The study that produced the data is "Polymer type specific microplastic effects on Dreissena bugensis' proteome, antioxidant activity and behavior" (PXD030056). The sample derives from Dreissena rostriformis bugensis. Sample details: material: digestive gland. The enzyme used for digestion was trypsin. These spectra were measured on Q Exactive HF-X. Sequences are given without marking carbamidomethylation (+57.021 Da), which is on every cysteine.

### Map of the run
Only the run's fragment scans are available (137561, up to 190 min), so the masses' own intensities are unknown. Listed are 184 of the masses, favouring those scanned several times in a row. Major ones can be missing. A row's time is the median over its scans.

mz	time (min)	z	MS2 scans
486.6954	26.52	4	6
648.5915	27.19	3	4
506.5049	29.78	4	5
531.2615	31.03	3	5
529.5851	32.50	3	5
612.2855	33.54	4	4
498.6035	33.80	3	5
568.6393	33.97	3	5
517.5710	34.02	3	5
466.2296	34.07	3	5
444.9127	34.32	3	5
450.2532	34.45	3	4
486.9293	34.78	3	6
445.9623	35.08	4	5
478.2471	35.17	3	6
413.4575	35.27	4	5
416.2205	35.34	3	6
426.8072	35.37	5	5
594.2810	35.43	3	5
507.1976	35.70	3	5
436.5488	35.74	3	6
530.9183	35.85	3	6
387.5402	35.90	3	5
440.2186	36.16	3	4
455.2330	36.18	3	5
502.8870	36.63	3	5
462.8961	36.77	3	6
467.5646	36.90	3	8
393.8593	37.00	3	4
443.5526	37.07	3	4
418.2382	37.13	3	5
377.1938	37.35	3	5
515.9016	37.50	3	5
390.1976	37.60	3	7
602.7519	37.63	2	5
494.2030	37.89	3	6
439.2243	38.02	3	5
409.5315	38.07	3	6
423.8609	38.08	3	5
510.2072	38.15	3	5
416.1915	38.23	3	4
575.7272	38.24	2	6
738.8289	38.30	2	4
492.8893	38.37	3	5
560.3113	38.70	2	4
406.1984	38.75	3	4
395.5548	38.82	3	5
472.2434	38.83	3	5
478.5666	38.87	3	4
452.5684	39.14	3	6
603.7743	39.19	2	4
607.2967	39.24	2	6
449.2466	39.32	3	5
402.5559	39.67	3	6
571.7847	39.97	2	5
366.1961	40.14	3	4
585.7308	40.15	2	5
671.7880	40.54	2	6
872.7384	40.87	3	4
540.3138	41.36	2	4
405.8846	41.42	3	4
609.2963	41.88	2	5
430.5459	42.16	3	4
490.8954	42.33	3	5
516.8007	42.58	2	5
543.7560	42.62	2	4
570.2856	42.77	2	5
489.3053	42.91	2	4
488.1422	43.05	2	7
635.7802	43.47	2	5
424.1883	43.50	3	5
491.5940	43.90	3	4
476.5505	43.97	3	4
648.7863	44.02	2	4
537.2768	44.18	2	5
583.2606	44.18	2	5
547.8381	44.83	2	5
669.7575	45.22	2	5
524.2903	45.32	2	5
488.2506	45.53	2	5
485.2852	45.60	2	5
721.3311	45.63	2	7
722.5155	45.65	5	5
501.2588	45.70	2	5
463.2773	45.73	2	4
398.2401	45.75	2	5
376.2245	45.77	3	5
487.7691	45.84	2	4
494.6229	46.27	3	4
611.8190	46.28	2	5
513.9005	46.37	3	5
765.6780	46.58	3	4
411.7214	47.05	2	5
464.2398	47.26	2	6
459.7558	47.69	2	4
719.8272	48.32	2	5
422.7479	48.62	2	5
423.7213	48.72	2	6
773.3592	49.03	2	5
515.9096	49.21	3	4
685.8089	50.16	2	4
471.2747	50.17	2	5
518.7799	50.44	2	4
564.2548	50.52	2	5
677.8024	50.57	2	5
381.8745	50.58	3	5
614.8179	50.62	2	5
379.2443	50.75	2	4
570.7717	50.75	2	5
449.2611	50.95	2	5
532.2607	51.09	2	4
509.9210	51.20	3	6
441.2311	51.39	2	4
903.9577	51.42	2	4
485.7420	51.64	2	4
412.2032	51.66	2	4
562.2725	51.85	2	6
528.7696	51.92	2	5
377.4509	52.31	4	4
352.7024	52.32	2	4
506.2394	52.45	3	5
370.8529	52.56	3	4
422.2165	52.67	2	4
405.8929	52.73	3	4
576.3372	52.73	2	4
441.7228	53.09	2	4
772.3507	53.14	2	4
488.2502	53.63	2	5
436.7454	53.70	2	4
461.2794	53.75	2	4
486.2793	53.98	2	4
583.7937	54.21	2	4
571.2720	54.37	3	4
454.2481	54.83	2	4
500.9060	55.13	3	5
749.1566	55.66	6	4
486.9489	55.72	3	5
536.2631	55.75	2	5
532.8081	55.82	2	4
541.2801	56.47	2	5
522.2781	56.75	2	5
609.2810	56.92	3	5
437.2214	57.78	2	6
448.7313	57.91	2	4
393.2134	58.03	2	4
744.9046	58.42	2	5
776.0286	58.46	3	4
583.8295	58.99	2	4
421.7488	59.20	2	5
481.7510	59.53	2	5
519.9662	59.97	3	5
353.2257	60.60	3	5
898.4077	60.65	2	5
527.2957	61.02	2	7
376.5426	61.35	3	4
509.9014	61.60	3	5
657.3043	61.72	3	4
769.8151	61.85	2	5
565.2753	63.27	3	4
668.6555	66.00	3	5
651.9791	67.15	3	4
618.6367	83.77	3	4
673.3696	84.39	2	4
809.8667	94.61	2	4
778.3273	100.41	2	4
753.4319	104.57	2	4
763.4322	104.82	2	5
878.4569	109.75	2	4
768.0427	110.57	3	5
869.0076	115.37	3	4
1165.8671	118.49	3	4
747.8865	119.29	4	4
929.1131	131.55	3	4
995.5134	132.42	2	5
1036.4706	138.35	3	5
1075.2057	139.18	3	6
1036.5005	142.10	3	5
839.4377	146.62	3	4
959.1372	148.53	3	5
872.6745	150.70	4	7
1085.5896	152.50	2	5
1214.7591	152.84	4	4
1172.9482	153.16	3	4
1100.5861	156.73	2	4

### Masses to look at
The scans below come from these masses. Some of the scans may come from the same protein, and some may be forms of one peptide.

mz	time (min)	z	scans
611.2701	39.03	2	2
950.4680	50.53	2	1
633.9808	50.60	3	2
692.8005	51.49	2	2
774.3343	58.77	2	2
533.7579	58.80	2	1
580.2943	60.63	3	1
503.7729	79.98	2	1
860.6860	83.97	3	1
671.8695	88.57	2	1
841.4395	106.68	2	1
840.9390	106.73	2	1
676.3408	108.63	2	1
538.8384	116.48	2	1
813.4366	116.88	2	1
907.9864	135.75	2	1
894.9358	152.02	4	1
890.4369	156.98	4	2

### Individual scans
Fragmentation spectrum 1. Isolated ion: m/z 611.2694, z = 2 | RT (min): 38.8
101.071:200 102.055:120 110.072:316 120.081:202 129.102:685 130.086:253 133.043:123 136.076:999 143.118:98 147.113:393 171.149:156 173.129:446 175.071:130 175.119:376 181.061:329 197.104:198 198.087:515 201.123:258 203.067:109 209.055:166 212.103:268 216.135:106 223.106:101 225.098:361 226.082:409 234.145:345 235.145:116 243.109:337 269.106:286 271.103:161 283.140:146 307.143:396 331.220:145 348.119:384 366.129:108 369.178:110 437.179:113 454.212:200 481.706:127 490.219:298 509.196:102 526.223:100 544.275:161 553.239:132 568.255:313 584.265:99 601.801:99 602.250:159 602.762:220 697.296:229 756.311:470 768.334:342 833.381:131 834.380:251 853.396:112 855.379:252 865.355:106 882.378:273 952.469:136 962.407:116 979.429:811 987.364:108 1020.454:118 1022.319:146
Ion assignments:
101.071 a1
102.055 immonium E
120.081 immonium F
129.102 y1-H2O
130.086 y1-NH3
133.043 immonium C(cam)
147.113 y1
225.098 b2-H2O
226.082 b2-NH3
243.109 b2
283.140 int PNA
307.143 y2
437.179 b4-NH3
481.706 y8-NH3++
490.219 y8++
526.223 int PNAEN
568.255 y4
602.762 p-NH3++
697.296 y5
768.334 b7
865.355 y7-NH3
882.378 y7
962.407 y8-NH3
979.429 y8
Likeliest peptide: QNPNAENFCK
ID confidence: near certain, 99%
From: RRM domain-containing protein (DPMN_017848, A0A9D4S7U8, Dreissena polymorpha)

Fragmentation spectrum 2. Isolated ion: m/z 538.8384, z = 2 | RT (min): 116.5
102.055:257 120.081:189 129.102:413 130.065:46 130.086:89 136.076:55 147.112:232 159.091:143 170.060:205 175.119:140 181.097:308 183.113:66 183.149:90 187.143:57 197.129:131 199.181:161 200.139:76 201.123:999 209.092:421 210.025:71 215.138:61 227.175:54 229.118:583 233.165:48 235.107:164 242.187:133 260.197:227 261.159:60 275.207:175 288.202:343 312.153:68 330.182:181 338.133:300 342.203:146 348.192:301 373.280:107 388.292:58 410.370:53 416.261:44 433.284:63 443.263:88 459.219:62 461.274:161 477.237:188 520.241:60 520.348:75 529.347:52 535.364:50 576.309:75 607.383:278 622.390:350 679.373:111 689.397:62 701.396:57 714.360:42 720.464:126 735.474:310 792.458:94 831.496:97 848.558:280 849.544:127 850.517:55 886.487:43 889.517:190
Ion assignments:
120.081 immonium F
129.102 y1-H2O
130.086 y1-NH3
147.112 y1
201.123 a2
229.118 b2
275.207 y2
330.182 int LSF-H2O
342.203 b3
348.192 int LSF
388.292 y3
461.274 int LLSF
535.364 y4
622.390 y5
735.474 y6
848.558 y7
Likeliest peptide: DLLLSFLKK
ID confidence: near certain, 99%
From: Thiopurine S-methyltransferase (DPMN_040025, A0A9D4CWY7, Dreissena polymorpha)

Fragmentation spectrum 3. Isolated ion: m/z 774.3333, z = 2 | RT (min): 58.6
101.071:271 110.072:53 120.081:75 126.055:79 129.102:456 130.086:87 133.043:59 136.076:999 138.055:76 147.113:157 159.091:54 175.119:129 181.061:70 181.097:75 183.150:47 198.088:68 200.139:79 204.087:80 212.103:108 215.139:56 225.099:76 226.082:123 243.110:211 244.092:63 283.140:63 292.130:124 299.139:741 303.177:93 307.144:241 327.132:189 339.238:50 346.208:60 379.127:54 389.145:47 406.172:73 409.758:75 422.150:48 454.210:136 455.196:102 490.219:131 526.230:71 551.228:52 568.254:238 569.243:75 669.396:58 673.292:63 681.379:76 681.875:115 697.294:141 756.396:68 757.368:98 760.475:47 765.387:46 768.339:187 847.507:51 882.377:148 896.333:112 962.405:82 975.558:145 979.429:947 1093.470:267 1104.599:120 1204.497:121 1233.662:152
Compared with scan 1, the neutral mass is about 326.13 Da heavier. Recurring here: that scan's y1, y2, y4, y5, y7, y8 and y8++. Moved by the same mass: that scan's b2 to 569.243 (b4 here).
Ion assignments:
101.071 immonium Q
120.081 immonium F
129.102 y1-H2O
130.086 y1-NH3
133.043 immonium C(cam)
136.076 immonium Y
147.113 y1
212.103 int NP
226.082 int EN-H2O
243.110 int QN
244.092 int EN
283.140 int PNA
292.130 int YQ
299.139 a2
307.144 y2
327.132 b2
406.172 int YQN
422.150 int NFC
454.210 y3
455.196 b3
490.219 y8++
551.228 b4-H2O
568.254 y4
569.243 b4
673.292 int PNAENF
697.294 y5
768.339 y6
882.377 y7
962.405 b8-H2O
979.429 y8
1093.470 y9
1204.497 y10-NH3
Likeliest peptide: YYQNPNAENFCK
ID confidence: near certain, 99%
From: RRM domain-containing protein (DPMN_017848, A0A9D4S7U8, Dreissena polymorpha)

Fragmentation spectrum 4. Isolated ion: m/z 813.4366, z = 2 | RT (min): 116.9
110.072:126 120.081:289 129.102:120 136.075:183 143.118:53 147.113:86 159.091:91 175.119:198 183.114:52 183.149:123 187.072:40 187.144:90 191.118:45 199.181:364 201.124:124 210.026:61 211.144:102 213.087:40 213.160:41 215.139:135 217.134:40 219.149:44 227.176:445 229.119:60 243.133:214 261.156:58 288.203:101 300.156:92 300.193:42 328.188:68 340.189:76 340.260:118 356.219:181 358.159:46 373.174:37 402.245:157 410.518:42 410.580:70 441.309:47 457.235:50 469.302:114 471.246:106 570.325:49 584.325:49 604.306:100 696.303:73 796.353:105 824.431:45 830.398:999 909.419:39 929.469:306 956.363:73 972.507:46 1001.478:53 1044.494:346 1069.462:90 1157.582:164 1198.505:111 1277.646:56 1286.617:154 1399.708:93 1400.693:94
Ion assignments:
175.119 y1
199.181 a2
201.124 int LD-CO
215.139 int LE-CO
227.176 b2
229.119 int LD
243.133 int LE
328.188 int LDV
340.260 b3
356.219 int ILE
358.159 int ELD
402.245 y3
441.309 a4
469.302 b4
471.246 int LELD
604.306 y5
830.398 y7
929.469 y8
1044.494 y9
1157.582 y10
1286.617 y11
1399.708 y12
Likeliest peptide: IILELDVPESDINR
ID confidence: near certain, 99%
From: Seipin (DPMN_097540, A0A9D4LBF2, Dreissena polymorpha)

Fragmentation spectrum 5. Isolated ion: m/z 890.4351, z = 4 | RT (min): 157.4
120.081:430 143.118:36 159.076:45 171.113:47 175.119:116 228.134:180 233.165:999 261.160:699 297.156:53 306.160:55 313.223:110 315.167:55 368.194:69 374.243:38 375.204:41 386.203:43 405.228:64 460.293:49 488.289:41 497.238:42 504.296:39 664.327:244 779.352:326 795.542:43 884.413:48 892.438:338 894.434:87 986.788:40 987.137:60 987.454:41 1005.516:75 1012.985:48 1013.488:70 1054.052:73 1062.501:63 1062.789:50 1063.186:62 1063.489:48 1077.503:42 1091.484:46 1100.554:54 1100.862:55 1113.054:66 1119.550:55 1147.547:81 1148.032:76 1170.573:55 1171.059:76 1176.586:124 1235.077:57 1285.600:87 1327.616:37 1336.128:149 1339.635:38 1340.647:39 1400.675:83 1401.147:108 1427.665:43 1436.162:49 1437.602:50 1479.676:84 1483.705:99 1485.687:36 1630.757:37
Ion assignments:
120.081 immonium F
143.118 int LG-CO
159.076 int SA
171.113 int LG
175.119 y1
228.134 int NI
233.165 a2
261.160 b2
306.160 y2
315.167 int GGLS
374.243 b3
375.204 int FLGG
405.228 y3
460.293 a5
488.289 b5
504.296 y4
664.327 y5
779.352 y6
884.413 y15++
892.438 y7
986.788 y26+++
1005.516 y8
1012.985 y17++
1013.488 y17++ isotope
1062.501 y29+++
1113.054 y19++
1119.550 y9
1170.573 y20++
1176.586 y10
1235.077 y21++
1285.600 y22++
1327.616 y23-NH3++
1336.128 y23++
1339.635 y11
1340.647 y11 isotope
1427.665 y25-NH3++
1436.162 y25++
1479.676 y26++
1483.705 y13
1630.757 y14
Likeliest peptide: IFLGGLSAETTEDSIKEHFGSYGNIIDCVVMR
ID confidence: near certain, 99%
From: RRM domain-containing protein (DPMN_017848, A0A9D4S7U8, Dreissena polymorpha)

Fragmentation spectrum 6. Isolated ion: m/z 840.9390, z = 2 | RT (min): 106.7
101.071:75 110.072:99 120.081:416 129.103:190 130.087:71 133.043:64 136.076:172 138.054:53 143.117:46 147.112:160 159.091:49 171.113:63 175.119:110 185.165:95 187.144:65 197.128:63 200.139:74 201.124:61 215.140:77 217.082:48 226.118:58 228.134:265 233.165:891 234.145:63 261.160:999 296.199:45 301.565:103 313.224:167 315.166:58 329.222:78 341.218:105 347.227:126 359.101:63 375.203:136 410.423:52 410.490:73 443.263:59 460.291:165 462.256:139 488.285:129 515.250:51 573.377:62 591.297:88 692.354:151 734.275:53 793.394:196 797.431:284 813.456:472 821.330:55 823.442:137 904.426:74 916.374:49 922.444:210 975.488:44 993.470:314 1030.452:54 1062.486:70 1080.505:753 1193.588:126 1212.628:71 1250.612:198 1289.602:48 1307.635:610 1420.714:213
Ion assignments:
120.081 immonium F
129.103 y1-H2O
130.087 y1-NH3
143.117 int LG-CO
147.112 y1
171.113 int LG
201.124 int LS
228.134 int LGG
233.165 a2
261.160 b2
315.166 int GGLS
329.222 y3-H2O
341.218 int LGGL
347.227 y3
375.203 int FLGG
460.291 a5
462.256 y4
488.285 b5
591.297 y5
692.354 y6
793.394 y7
904.426 y8-H2O
922.444 y8
993.470 y9
1062.486 y10-H2O
1080.505 y10
1193.588 y11
1250.612 y12
1307.635 y13
1420.714 y14
Likeliest peptide: IFLGGLSAETTEDSIK
ID confidence: near certain, 99%
From: RRM domain-containing protein (DPMN_017848, A0A9D4S7U8, Dreissena polymorpha)

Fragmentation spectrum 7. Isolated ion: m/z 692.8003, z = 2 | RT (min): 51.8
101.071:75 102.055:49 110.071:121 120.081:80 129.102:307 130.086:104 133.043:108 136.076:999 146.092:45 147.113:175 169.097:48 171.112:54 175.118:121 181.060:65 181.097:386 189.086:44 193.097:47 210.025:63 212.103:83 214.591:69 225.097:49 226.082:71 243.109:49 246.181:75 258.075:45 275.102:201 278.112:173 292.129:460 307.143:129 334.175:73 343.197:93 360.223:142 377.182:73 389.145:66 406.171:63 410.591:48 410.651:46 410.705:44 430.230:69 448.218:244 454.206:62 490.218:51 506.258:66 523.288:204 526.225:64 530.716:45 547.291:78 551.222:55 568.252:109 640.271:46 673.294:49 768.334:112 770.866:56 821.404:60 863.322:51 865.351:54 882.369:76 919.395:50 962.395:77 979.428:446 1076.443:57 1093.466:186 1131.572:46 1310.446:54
Compared with scan 1, this peptide measures about 163.06 Da heavier. Shared peaks include that scan's y1, y2, y4, y7, y8 and y8++. Moved by the same mass: scan 1's b2 to 406.171 (b3 here).
Ion assignments:
101.071 immonium Q
102.055 immonium E
120.081 immonium F
129.102 y1-H2O
130.086 y1-NH3
133.043 immonium C(cam)
136.076 immonium Y
147.113 y1
212.103 int NP
243.109 int QN
275.102 b2-NH3
292.129 b2
307.143 y2
389.145 b3-NH3
406.171 b3
454.206 y3
490.218 y8++
526.225 int PNAEN
551.222 y4-NH3
568.252 y4
673.294 int PNAENF
768.334 y6
865.351 y7-NH3
882.369 y7
962.395 y8-NH3
979.428 y8
1076.443 y9-NH3
1093.466 y9
Likeliest peptide: YQNPNAENFCK
ID confidence: near certain, 99%
From: RRM domain-containing protein (DPMN_017848, A0A9D4S7U8, Dreissena polymorpha)

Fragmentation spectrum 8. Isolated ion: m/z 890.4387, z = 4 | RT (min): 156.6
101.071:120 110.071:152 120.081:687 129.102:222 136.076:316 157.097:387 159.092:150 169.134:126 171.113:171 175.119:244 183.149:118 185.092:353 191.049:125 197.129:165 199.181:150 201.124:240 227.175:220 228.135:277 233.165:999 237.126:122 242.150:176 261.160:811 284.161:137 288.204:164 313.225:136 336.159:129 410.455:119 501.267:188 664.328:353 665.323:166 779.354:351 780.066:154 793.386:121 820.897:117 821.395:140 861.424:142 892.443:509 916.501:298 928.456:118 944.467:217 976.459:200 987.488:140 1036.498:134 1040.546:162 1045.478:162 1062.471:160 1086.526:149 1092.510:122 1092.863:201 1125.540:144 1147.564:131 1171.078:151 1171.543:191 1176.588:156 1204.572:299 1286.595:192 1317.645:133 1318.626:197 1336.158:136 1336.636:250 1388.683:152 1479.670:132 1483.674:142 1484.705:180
The same precursor as scan 5. Shared peaks include that scan's b2, y1, y5, y6, y7 and y10.
Ion assignments:
110.071 immonium H
120.081 immonium F
136.076 immonium Y
175.119 y1
228.135 int LGG
233.165 a2
261.160 b2
664.328 y5
779.354 y6
892.443 y7
1176.588 y10
Likeliest peptide: IFLGGLSAETTEDSIKEHFGSYGNIIDCVVMR
ID confidence: very likely, 90%
From: RRM domain-containing protein (DPMN_017848, A0A9D4S7U8, Dreissena polymorpha)

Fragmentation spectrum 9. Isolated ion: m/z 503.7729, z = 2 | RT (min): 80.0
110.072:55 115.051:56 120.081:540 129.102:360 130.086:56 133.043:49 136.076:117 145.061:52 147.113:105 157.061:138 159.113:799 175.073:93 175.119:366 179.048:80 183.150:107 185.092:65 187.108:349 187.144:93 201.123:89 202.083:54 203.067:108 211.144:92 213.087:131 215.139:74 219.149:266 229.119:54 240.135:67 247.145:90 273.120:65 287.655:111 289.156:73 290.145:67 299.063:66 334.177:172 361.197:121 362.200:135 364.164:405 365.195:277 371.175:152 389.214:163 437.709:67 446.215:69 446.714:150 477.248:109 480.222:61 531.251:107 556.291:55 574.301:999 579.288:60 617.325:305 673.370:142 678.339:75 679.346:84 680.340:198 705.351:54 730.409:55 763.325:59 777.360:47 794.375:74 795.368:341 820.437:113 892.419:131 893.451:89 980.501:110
Ion assignments:
120.081 immonium F
129.102 y1-H2O
130.086 y1-NH3
133.043 immonium C(cam)
147.113 y1
159.113 a2
187.108 b2
287.655 y5++
334.177 b3
364.164 y3
371.175 int PLC
477.248 y4
574.301 y5
673.370 y6
820.437 y7
Likeliest peptide: SVFVPLCGK
ID confidence: near certain, 99%
From: a variant or close relative of Thiopurine S-methyltransferase (DPMN_040025, A0A9D4CWY7, Dreissena polymorpha)

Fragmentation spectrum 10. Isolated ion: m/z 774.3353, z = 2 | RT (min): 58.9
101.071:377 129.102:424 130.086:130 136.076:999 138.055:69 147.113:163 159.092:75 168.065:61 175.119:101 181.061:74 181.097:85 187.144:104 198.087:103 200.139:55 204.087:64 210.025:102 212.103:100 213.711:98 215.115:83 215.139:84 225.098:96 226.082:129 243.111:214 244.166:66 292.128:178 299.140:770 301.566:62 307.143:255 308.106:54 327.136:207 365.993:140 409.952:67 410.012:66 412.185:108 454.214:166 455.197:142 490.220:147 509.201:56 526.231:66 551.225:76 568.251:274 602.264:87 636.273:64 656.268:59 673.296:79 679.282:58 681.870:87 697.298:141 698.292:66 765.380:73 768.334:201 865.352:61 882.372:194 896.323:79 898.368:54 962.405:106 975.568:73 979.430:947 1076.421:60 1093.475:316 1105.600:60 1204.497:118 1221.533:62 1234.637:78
The same precursor as scan 3 and at about the same time. Recurring here: scan 3's y3, y4, y5, y6, y7, y8, y8++ and y9.
Ion assignments:
101.071 immonium Q
129.102 y1-H2O
130.086 y1-NH3
136.076 immonium Y
147.113 y1
212.103 int NP
215.115 int QN-CO
243.111 int QN
292.128 int YQ
299.140 a2
307.143 y2
308.106 int FC
327.136 b2
412.185 int PNAE
454.214 y3
455.197 b3
490.220 y8++
551.225 b4-H2O
568.251 y4
602.264 y10-H2O++
673.296 int PNAENF
679.282 y5-H2O
697.298 y5
768.334 y6
865.352 y7-NH3
882.372 y7
962.405 b8-H2O
979.430 y8
1093.475 y9
1204.497 y10-NH3
1221.533 y10
Likeliest peptide: YYQNPNAENFCK
ID confidence: near certain, 99%
From: RRM domain-containing protein (DPMN_017848, A0A9D4S7U8, Dreissena polymorpha)

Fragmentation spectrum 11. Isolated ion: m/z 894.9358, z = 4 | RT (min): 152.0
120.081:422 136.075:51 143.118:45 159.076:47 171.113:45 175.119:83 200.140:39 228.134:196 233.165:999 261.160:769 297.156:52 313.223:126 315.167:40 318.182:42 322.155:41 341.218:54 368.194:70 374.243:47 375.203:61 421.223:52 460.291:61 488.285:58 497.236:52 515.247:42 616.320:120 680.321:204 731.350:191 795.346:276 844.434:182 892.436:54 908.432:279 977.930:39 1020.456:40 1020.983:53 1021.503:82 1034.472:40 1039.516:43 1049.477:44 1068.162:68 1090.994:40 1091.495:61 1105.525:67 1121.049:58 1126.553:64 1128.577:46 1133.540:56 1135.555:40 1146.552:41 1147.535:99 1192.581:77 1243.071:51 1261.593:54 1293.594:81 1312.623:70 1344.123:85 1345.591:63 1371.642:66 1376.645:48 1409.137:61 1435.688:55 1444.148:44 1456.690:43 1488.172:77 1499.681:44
Ion assignments:
120.081 immonium F
136.075 immonium Y
143.118 int LG-CO
159.076 int SA
171.113 int LG
175.119 y1
200.140 int NI-CO
228.134 int NI
233.165 a2
261.160 b2
315.167 int GGLS
318.182 int FLG
322.155 y2
341.218 int NII
374.243 b3
375.203 int FLGG
421.223 y3
460.291 a5
488.285 b5
616.320 y5-CH4SO
680.321 y5
731.350 y6-CH4SO
795.346 y6
844.434 y7-CH4SO
908.432 y7
1020.983 y17++
1021.503 y8
1105.525 y30+++
1121.049 y19++
1128.577 y10-CH4SO
1135.555 y9
1192.581 y10
1243.071 y21++
1261.593 y22-CH4SO++
1293.594 y22++
1344.123 y23++
1435.688 y13-CH4SO
1444.148 y25++
1499.681 y13
Likeliest peptide: IFLGGLSAETTEDSIKEHFGSYGNIIDCVVM[Oxidation]R with an M+2 precursor
ID confidence: near certain, 99%
From: RRM domain-containing protein (DPMN_017848, A0A9D4S7U8, Dreissena polymorpha)

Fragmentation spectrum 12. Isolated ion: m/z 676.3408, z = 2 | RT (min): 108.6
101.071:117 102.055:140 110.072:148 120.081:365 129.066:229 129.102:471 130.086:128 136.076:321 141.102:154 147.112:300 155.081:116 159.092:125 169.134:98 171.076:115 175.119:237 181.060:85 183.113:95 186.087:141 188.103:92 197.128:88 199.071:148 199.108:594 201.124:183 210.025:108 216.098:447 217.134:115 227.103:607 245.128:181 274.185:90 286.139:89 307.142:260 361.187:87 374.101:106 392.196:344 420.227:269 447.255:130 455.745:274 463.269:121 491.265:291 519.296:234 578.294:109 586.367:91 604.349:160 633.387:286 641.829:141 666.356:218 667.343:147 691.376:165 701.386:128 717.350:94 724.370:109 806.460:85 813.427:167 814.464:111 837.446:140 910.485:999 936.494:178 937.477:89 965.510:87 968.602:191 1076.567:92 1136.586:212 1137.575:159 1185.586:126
Ion assignments:
102.055 immonium E
120.081 immonium F
129.102 y1-H2O
130.086 y1-NH3
147.112 y1
188.103 a2
199.071 b2-NH3
216.098 b2
307.142 y2
392.196 int PFF
420.227 y3
455.745 y7++
491.265 int PFFV
519.296 y4
604.349 int PFFVL
666.356 y5
667.343 p-H2O++
813.427 y6
910.485 y7
1136.586 y9
Likeliest peptide: TNPEPFFVLCK
ID confidence: near certain, 99%
From: NAD-dependent protein deacetylase (DPMN_094825, A0A9D4L5E3, Dreissena polymorpha)

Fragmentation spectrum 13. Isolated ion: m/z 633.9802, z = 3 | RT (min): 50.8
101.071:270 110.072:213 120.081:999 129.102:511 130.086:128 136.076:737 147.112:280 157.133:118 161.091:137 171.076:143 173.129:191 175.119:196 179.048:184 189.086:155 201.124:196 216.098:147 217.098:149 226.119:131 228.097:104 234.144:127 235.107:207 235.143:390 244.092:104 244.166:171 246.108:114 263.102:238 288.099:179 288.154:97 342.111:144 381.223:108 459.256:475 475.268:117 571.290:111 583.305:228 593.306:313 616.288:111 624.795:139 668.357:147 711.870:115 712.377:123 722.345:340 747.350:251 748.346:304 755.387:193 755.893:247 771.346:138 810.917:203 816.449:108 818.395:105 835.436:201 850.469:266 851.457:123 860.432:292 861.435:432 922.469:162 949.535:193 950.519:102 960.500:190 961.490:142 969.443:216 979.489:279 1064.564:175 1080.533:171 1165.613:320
Ion assignments:
101.071 immonium Q
110.072 immonium H
120.081 immonium F
129.102 y1-H2O
130.086 y1-NH3
147.112 y1
228.097 int SSA-H2O
235.107 a2
246.108 int SSA
263.102 b2
381.223 y3
475.268 y8++
583.305 y10++
668.357 y12++
711.870 y13++
712.377 y13++ isotope
755.387 y14++
755.893 y14++ isotope
810.917 y15-NH3++
850.469 y7
949.535 y8
1064.564 y9
1165.613 y10
Likeliest peptide: FDQSSAVTDVQANRPHK
ID confidence: near certain, 99%
From: RRM domain-containing protein (DPMN_017848, A0A9D4S7U8, Dreissena polymorpha)

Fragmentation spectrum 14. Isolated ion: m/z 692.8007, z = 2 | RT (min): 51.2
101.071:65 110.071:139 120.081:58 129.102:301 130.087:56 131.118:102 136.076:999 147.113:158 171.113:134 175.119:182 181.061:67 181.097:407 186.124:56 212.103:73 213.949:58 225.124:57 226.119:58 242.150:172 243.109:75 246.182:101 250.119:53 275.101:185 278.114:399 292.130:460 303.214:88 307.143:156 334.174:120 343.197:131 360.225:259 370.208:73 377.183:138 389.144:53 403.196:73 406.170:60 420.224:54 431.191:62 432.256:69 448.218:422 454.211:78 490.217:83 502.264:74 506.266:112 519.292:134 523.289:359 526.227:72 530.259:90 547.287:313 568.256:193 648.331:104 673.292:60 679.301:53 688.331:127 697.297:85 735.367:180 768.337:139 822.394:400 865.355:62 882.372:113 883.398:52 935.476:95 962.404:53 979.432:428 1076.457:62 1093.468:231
The same precursor as scan 7. The peaks in common include that scan's y2, y3, y4, y6, y7, y8, y8++ and y9.
Ion assignments:
101.071 immonium Q
120.081 immonium F
129.102 y1-H2O
130.087 y1-NH3
136.076 immonium Y
147.113 y1
275.101 b2-NH3
292.130 b2
307.143 y2
389.144 b3-NH3
406.170 b3
454.211 y3
490.217 y8++
526.227 int PNAEN
568.256 y4
673.292 int PNAENF
697.297 y5
768.337 y6
865.355 y7-NH3
882.372 y7
962.404 y8-NH3
979.432 y8
1076.457 y9-NH3
1093.468 y9
Likeliest peptide: YQNPNAENFCK
ID confidence: near certain, 99%
From: RRM domain-containing protein (DPMN_017848, A0A9D4S7U8, Dreissena polymorpha)

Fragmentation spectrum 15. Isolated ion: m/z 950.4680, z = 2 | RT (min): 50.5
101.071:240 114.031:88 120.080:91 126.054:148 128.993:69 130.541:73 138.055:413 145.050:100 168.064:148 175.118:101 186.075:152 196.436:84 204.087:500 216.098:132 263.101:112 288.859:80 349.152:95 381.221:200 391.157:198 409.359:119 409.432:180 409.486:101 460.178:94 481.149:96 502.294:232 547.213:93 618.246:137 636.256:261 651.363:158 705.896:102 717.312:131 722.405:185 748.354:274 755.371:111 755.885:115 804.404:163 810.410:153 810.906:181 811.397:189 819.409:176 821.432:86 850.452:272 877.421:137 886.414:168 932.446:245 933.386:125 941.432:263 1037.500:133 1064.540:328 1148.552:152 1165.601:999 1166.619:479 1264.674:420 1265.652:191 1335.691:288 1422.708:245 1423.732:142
The same neutral mass as scan 13, at another charge and at about the same time. Shared peaks include scan 13's b2, y3, y7, y10 and y14++.
Ion assignments:
101.071 immonium Q
120.080 immonium F
216.098 int QS
263.101 b2
381.221 y3
391.157 b3
460.178 b4-H2O
547.213 b5-H2O
618.246 b6-H2O
636.256 b6
651.363 y5
717.312 b7-H2O
722.405 y6
755.371 y14++
810.410 y15-H2O++
810.906 y15-NH3++
819.409 y15++
850.452 y7
877.421 b16++
933.386 b9-H2O
1064.540 y9
1148.552 y10-NH3
1165.601 y10
1264.674 y11
1335.691 y12
1422.708 y13
Likeliest peptide: FDQSSAVTDVQANRPHK
ID confidence: near certain, 99%
From: RRM domain-containing protein (DPMN_017848, A0A9D4S7U8, Dreissena polymorpha)

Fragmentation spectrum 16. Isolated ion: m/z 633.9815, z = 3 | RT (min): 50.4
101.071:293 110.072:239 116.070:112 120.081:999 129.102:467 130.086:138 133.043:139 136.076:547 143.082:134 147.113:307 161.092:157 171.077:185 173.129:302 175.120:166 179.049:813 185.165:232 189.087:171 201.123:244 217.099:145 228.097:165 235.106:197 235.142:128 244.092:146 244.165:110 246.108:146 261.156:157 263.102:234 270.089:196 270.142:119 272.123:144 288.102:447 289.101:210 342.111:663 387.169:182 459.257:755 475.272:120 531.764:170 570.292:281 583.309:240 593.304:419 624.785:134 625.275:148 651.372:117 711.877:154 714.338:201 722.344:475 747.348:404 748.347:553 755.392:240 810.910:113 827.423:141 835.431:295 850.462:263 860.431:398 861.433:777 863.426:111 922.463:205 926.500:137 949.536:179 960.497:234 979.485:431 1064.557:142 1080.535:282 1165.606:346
The same neutral mass as scan 15, in a different charge state and at about the same time. Recurring here: scan 15's b2, y5, y7, y9 and y10.
Ion assignments:
101.071 immonium Q
110.072 immonium H
120.081 immonium F
129.102 y1-H2O
130.086 y1-NH3
147.113 y1
228.097 int SSA-H2O
235.106 a2
246.108 int SSA
263.102 b2
475.272 y8++
583.309 y10++
651.372 y5
711.877 y13++
755.392 y14++
810.910 y15-NH3++
850.462 y7
949.536 y8
1064.557 y9
1165.606 y10
Likeliest peptide: FDQSSAVTDVQANRPHK
ID confidence: near certain, 99%
From: RRM domain-containing protein (DPMN_017848, A0A9D4S7U8, Dreissena polymorpha)

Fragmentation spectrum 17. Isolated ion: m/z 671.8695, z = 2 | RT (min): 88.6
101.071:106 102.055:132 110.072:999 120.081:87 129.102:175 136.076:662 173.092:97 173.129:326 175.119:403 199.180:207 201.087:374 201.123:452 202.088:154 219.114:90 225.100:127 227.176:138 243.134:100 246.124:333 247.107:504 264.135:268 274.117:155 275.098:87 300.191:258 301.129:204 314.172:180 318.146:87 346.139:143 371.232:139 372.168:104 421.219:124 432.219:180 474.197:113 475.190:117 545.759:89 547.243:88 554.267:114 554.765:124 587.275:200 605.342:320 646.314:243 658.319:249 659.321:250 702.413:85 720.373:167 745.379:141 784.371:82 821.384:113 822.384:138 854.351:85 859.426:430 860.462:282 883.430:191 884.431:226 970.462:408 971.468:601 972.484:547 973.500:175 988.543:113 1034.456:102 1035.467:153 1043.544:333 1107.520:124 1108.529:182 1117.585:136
Ion assignments:
101.071 immonium Q
102.055 immonium E
173.129 a2
175.119 y1
201.123 b2
300.191 b3
314.172 int VVD
371.232 b4
432.219 y3
547.243 y4
646.314 y5
745.379 y6
859.426 y7
1043.544 y9
Likeliest peptide: SIVAINVVDQER
ID confidence: toss-up, 50%
Lower-ranked matches: SLVAINVVDQER [toss-up, 50%]
The I/L forms fit the peaks equally well.
From: Thiopurine S-methyltransferase (DPMN_040025, A0A9D4CWY7, Dreissena polymorpha)

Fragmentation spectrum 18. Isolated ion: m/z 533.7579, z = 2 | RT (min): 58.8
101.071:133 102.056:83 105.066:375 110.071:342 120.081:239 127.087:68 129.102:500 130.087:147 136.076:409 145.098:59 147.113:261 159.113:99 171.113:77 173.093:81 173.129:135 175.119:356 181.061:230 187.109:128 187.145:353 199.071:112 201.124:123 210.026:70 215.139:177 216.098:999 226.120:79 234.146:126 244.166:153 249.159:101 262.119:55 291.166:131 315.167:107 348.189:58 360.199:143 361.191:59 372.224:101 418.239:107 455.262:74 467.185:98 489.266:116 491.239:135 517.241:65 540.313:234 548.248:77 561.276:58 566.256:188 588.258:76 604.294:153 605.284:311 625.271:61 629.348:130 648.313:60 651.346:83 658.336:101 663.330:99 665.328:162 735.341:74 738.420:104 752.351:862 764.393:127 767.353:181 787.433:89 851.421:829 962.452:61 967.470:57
Ion assignments:
101.071 immonium Q
120.081 immonium F
175.119 y1
199.071 b2-NH3
216.098 b2
315.167 b3
360.199 y3
491.239 y4
588.258 y5-NH3
605.284 y5
752.351 y6
851.421 y7
962.452 y8-NH3
Likeliest peptide: SQVFNMGQR
ID confidence: near certain, 99%
From: Seipin (DPMN_097540, A0A9D4LBF2, Dreissena polymorpha)

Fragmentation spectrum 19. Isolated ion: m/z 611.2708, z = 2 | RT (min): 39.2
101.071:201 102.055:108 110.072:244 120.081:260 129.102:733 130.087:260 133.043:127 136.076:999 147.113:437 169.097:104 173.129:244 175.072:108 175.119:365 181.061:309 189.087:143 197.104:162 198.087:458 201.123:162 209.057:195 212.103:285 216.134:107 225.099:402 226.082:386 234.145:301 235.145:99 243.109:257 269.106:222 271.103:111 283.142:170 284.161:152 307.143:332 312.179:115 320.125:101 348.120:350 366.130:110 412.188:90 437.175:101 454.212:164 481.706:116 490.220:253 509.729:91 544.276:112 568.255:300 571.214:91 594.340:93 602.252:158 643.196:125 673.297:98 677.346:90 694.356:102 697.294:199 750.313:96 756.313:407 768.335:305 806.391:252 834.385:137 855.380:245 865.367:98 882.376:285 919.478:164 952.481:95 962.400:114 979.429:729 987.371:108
The same precursor as scan 1 and at about the same time. Recurring here: scan 1's b7, y1, y2, y4, y5, y7, y8 and y8++.
Ion assignments:
101.071 a1
102.055 immonium E
120.081 immonium F
129.102 y1-H2O
130.087 y1-NH3
133.043 immonium C(cam)
147.113 y1
225.099 b2-H2O
226.082 b2-NH3
243.109 b2
283.142 int PNA
307.143 y2
437.175 b4-NH3
481.706 y8-NH3++
490.220 y8++
568.255 y4
673.297 int PNAENF
697.294 y5
750.313 b7-H2O
768.335 b7
882.376 y7
962.400 y8-NH3
979.429 y8
Likeliest peptide: QNPNAENFCK
ID confidence: near certain, 99%
From: RRM domain-containing protein (DPMN_017848, A0A9D4S7U8, Dreissena polymorpha)

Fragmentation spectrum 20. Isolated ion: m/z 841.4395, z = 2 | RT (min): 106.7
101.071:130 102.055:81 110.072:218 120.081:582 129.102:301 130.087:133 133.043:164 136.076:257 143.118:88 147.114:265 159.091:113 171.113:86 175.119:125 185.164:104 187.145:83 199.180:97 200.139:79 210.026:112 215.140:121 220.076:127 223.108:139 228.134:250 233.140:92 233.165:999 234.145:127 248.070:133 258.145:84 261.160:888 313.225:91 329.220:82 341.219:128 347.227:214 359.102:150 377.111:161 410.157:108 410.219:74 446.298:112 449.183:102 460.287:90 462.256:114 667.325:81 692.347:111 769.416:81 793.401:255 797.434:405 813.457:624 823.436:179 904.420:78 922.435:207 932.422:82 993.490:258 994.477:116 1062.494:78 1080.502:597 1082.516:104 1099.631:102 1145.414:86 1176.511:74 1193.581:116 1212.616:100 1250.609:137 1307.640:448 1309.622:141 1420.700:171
Ion assignments:
102.055 immonium E
120.081 immonium F
129.102 y1-H2O
130.087 y1-NH3
143.118 int LG-CO
147.114 y1
171.113 int LG
228.134 int LGG
233.165 a2
258.145 int GLS
261.160 b2
329.220 y3-H2O
341.219 int LGGL
347.227 y3
462.256 y4
692.347 y6
793.401 y7
904.420 y8-H2O
922.435 y8
993.490 y9
1062.494 y10-H2O
1080.502 y10
1193.581 y11
1250.609 y12
1307.640 y13
1420.700 y14
Likeliest peptide: IFLGGLSAETTEDSIK with an M+1 precursor
ID confidence: near certain, 99%
From: RRM domain-containing protein (DPMN_017848, A0A9D4S7U8, Dreissena polymorpha)

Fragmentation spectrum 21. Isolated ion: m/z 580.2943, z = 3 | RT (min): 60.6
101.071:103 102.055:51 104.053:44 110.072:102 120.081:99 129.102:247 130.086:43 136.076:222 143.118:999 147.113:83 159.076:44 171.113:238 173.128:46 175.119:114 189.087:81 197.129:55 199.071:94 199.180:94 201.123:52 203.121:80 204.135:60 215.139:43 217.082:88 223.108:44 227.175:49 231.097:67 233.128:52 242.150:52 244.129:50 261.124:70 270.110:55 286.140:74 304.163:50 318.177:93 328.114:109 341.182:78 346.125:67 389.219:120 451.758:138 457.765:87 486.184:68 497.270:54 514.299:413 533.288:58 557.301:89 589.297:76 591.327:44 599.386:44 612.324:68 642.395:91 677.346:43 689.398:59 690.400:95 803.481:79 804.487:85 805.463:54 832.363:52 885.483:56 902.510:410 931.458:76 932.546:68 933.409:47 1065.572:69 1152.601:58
Ion assignments: nothing assigned
Likeliest peptide: none found

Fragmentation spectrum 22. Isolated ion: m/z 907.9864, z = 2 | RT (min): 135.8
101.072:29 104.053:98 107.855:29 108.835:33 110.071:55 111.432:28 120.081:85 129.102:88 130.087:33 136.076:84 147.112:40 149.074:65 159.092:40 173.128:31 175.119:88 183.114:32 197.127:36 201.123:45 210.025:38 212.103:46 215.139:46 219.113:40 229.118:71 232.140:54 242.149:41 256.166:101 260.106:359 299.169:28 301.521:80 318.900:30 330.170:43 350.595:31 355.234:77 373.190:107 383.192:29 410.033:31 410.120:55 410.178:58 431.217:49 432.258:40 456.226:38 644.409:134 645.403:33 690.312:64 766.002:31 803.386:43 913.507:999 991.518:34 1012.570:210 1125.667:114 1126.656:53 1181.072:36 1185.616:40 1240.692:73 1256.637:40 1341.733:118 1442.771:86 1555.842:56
Ion assignments:
101.072 immonium Q
104.053 immonium M
173.128 int SI-CO
175.119 y1
183.114 int SI-H2O
197.127 int VP
201.123 int SI
215.139 int LT
229.118 int DL
232.140 y2
242.149 int QL
260.106 b2
373.190 b3
383.192 int PGDI
432.258 y4
456.226 b4-H2O
644.409 y6
690.312 b6
913.507 y9
1012.570 y10
1125.667 y11
1240.692 y12
1341.733 y13
1442.771 y14
Likeliest peptide: MQLTTDLVPGDIVSIGR
ID confidence: near certain, 99%
From: Manganese-transporting ATPase 13A1 (DPMN_147675, A0A9D4FAB4, Dreissena polymorpha)

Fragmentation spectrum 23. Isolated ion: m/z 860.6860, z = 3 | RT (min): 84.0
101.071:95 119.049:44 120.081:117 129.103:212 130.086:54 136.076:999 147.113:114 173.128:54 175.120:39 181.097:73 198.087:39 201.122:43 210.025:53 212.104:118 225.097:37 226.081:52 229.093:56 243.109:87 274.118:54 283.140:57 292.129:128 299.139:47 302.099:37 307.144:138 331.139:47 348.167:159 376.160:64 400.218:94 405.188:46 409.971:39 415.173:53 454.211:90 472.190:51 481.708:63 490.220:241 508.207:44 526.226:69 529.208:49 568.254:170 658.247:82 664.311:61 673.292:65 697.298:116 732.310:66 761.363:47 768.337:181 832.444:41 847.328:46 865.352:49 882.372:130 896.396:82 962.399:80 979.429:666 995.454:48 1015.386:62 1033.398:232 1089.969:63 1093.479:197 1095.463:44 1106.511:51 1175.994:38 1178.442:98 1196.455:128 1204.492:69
Relative to scan 10, the neutral mass is about 1032.38 Da heavier. Shared peaks include scan 10's y3, y4, y5, y6, y7, y8, y8++ and y9.
Ion assignments:
101.071 immonium Q
120.081 immonium F
129.103 y1-H2O
130.086 y1-NH3
136.076 immonium Y
147.113 y1
212.104 int NP
229.093 b4
243.109 int QN
283.140 int PNA
292.129 int YQ
302.099 int DAD
307.144 y2
348.167 a5
376.160 b5
415.173 b6-H2O
454.211 y3
472.190 b7-H2O
481.708 y8-NH3++
490.220 y8++
526.226 int PNAEN
529.208 b8-H2O
568.254 y4
673.292 int PNAENF
697.298 y5
732.310 b10
768.337 y6
847.328 b11
865.352 y7-NH3
882.372 y7
962.399 y8-NH3
979.429 y8
1015.386 b13-H2O
1033.398 b13
1093.479 y9
1178.442 b14-H2O
1196.455 b14
1204.492 y10-NH3
Likeliest peptide: GGGGFGGGGQDADYYQNPNAENFCK
ID confidence: near certain, 99%
From: RRM domain-containing protein (DPMN_017848, A0A9D4S7U8, Dreissena polymorpha)

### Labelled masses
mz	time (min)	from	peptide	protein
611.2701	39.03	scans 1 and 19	QNPNAENFCK	RRM domain-containing protein (A0A9D4S7U8)
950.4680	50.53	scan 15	FDQSSAVTDVQANRPHK	RRM domain-containing protein (A0A9D4S7U8)
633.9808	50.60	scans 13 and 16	FDQSSAVTDVQANRPHK	RRM domain-containing protein (A0A9D4S7U8)
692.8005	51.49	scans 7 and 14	YQNPNAENFCK	RRM domain-containing protein (A0A9D4S7U8)
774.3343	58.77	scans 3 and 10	YYQNPNAENFCK	RRM domain-containing protein (A0A9D4S7U8)
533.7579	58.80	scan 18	SQVFNMGQR	Seipin (A0A9D4LBF2)
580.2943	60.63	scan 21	not assigned	-
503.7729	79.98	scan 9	SVFVPLCGK	a variant or close relative of Thiopurine S-methyltransferase (A0A9D4CWY7)
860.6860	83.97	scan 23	GGGGFGGGGQDADYYQNPNAENFCK	RRM domain-containing protein (A0A9D4S7U8)
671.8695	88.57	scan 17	SIVAINVVDQER (I or L uncertain)	Thiopurine S-methyltransferase (A0A9D4CWY7)
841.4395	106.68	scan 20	IFLGGLSAETTEDSIK with an M+1 precursor	RRM domain-containing protein (A0A9D4S7U8)
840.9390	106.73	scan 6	IFLGGLSAETTEDSIK	RRM domain-containing protein (A0A9D4S7U8)
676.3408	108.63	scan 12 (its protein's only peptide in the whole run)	TNPEPFFVLCK	NAD-dependent protein deacetylase (A0A9D4L5E3) (rests on one peptide)
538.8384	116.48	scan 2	DLLLSFLKK	Thiopurine S-methyltransferase (A0A9D4CWY7)
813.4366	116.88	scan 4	IILELDVPESDINR	Seipin (A0A9D4LBF2)
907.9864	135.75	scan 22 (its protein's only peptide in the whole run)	MQLTTDLVPGDIVSIGR	Manganese-transporting ATPase 13A1 (A0A9D4FAB4) (rests on one peptide)
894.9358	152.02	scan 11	IFLGGLSAETTEDSIKEHFGSYGNIIDCVVM[Oxidation]R with an M+2 precursor	RRM domain-containing protein (A0A9D4S7U8)
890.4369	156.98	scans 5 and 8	IFLGGLSAETTEDSIKEHFGSYGNIIDCVVMR	RRM domain-containing protein (A0A9D4S7U8)

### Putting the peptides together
- Scans 1, 3, 5, 6, 7, 8, 10, 11, 13, 14, 15, 16, 19, 20 and 23: 7 peptides of RRM domain-containing protein (DPMN_017848, A0A9D4S7U8, Dreissena polymorpha). These scans cover residues 49-105 and 120-136 of its 386 residues.
- Scans 2, 9 and 17: 3 peptides of Thiopurine S-methyltransferase (DPMN_040025, A0A9D4CWY7, Dreissena polymorpha) or of its close relatives.
- Scans 4 and 18: 2 peptides of Seipin (DPMN_097540, A0A9D4LBF2, Dreissena polymorpha). These scans cover residues 90-98 and 101-114 of its 330 residues.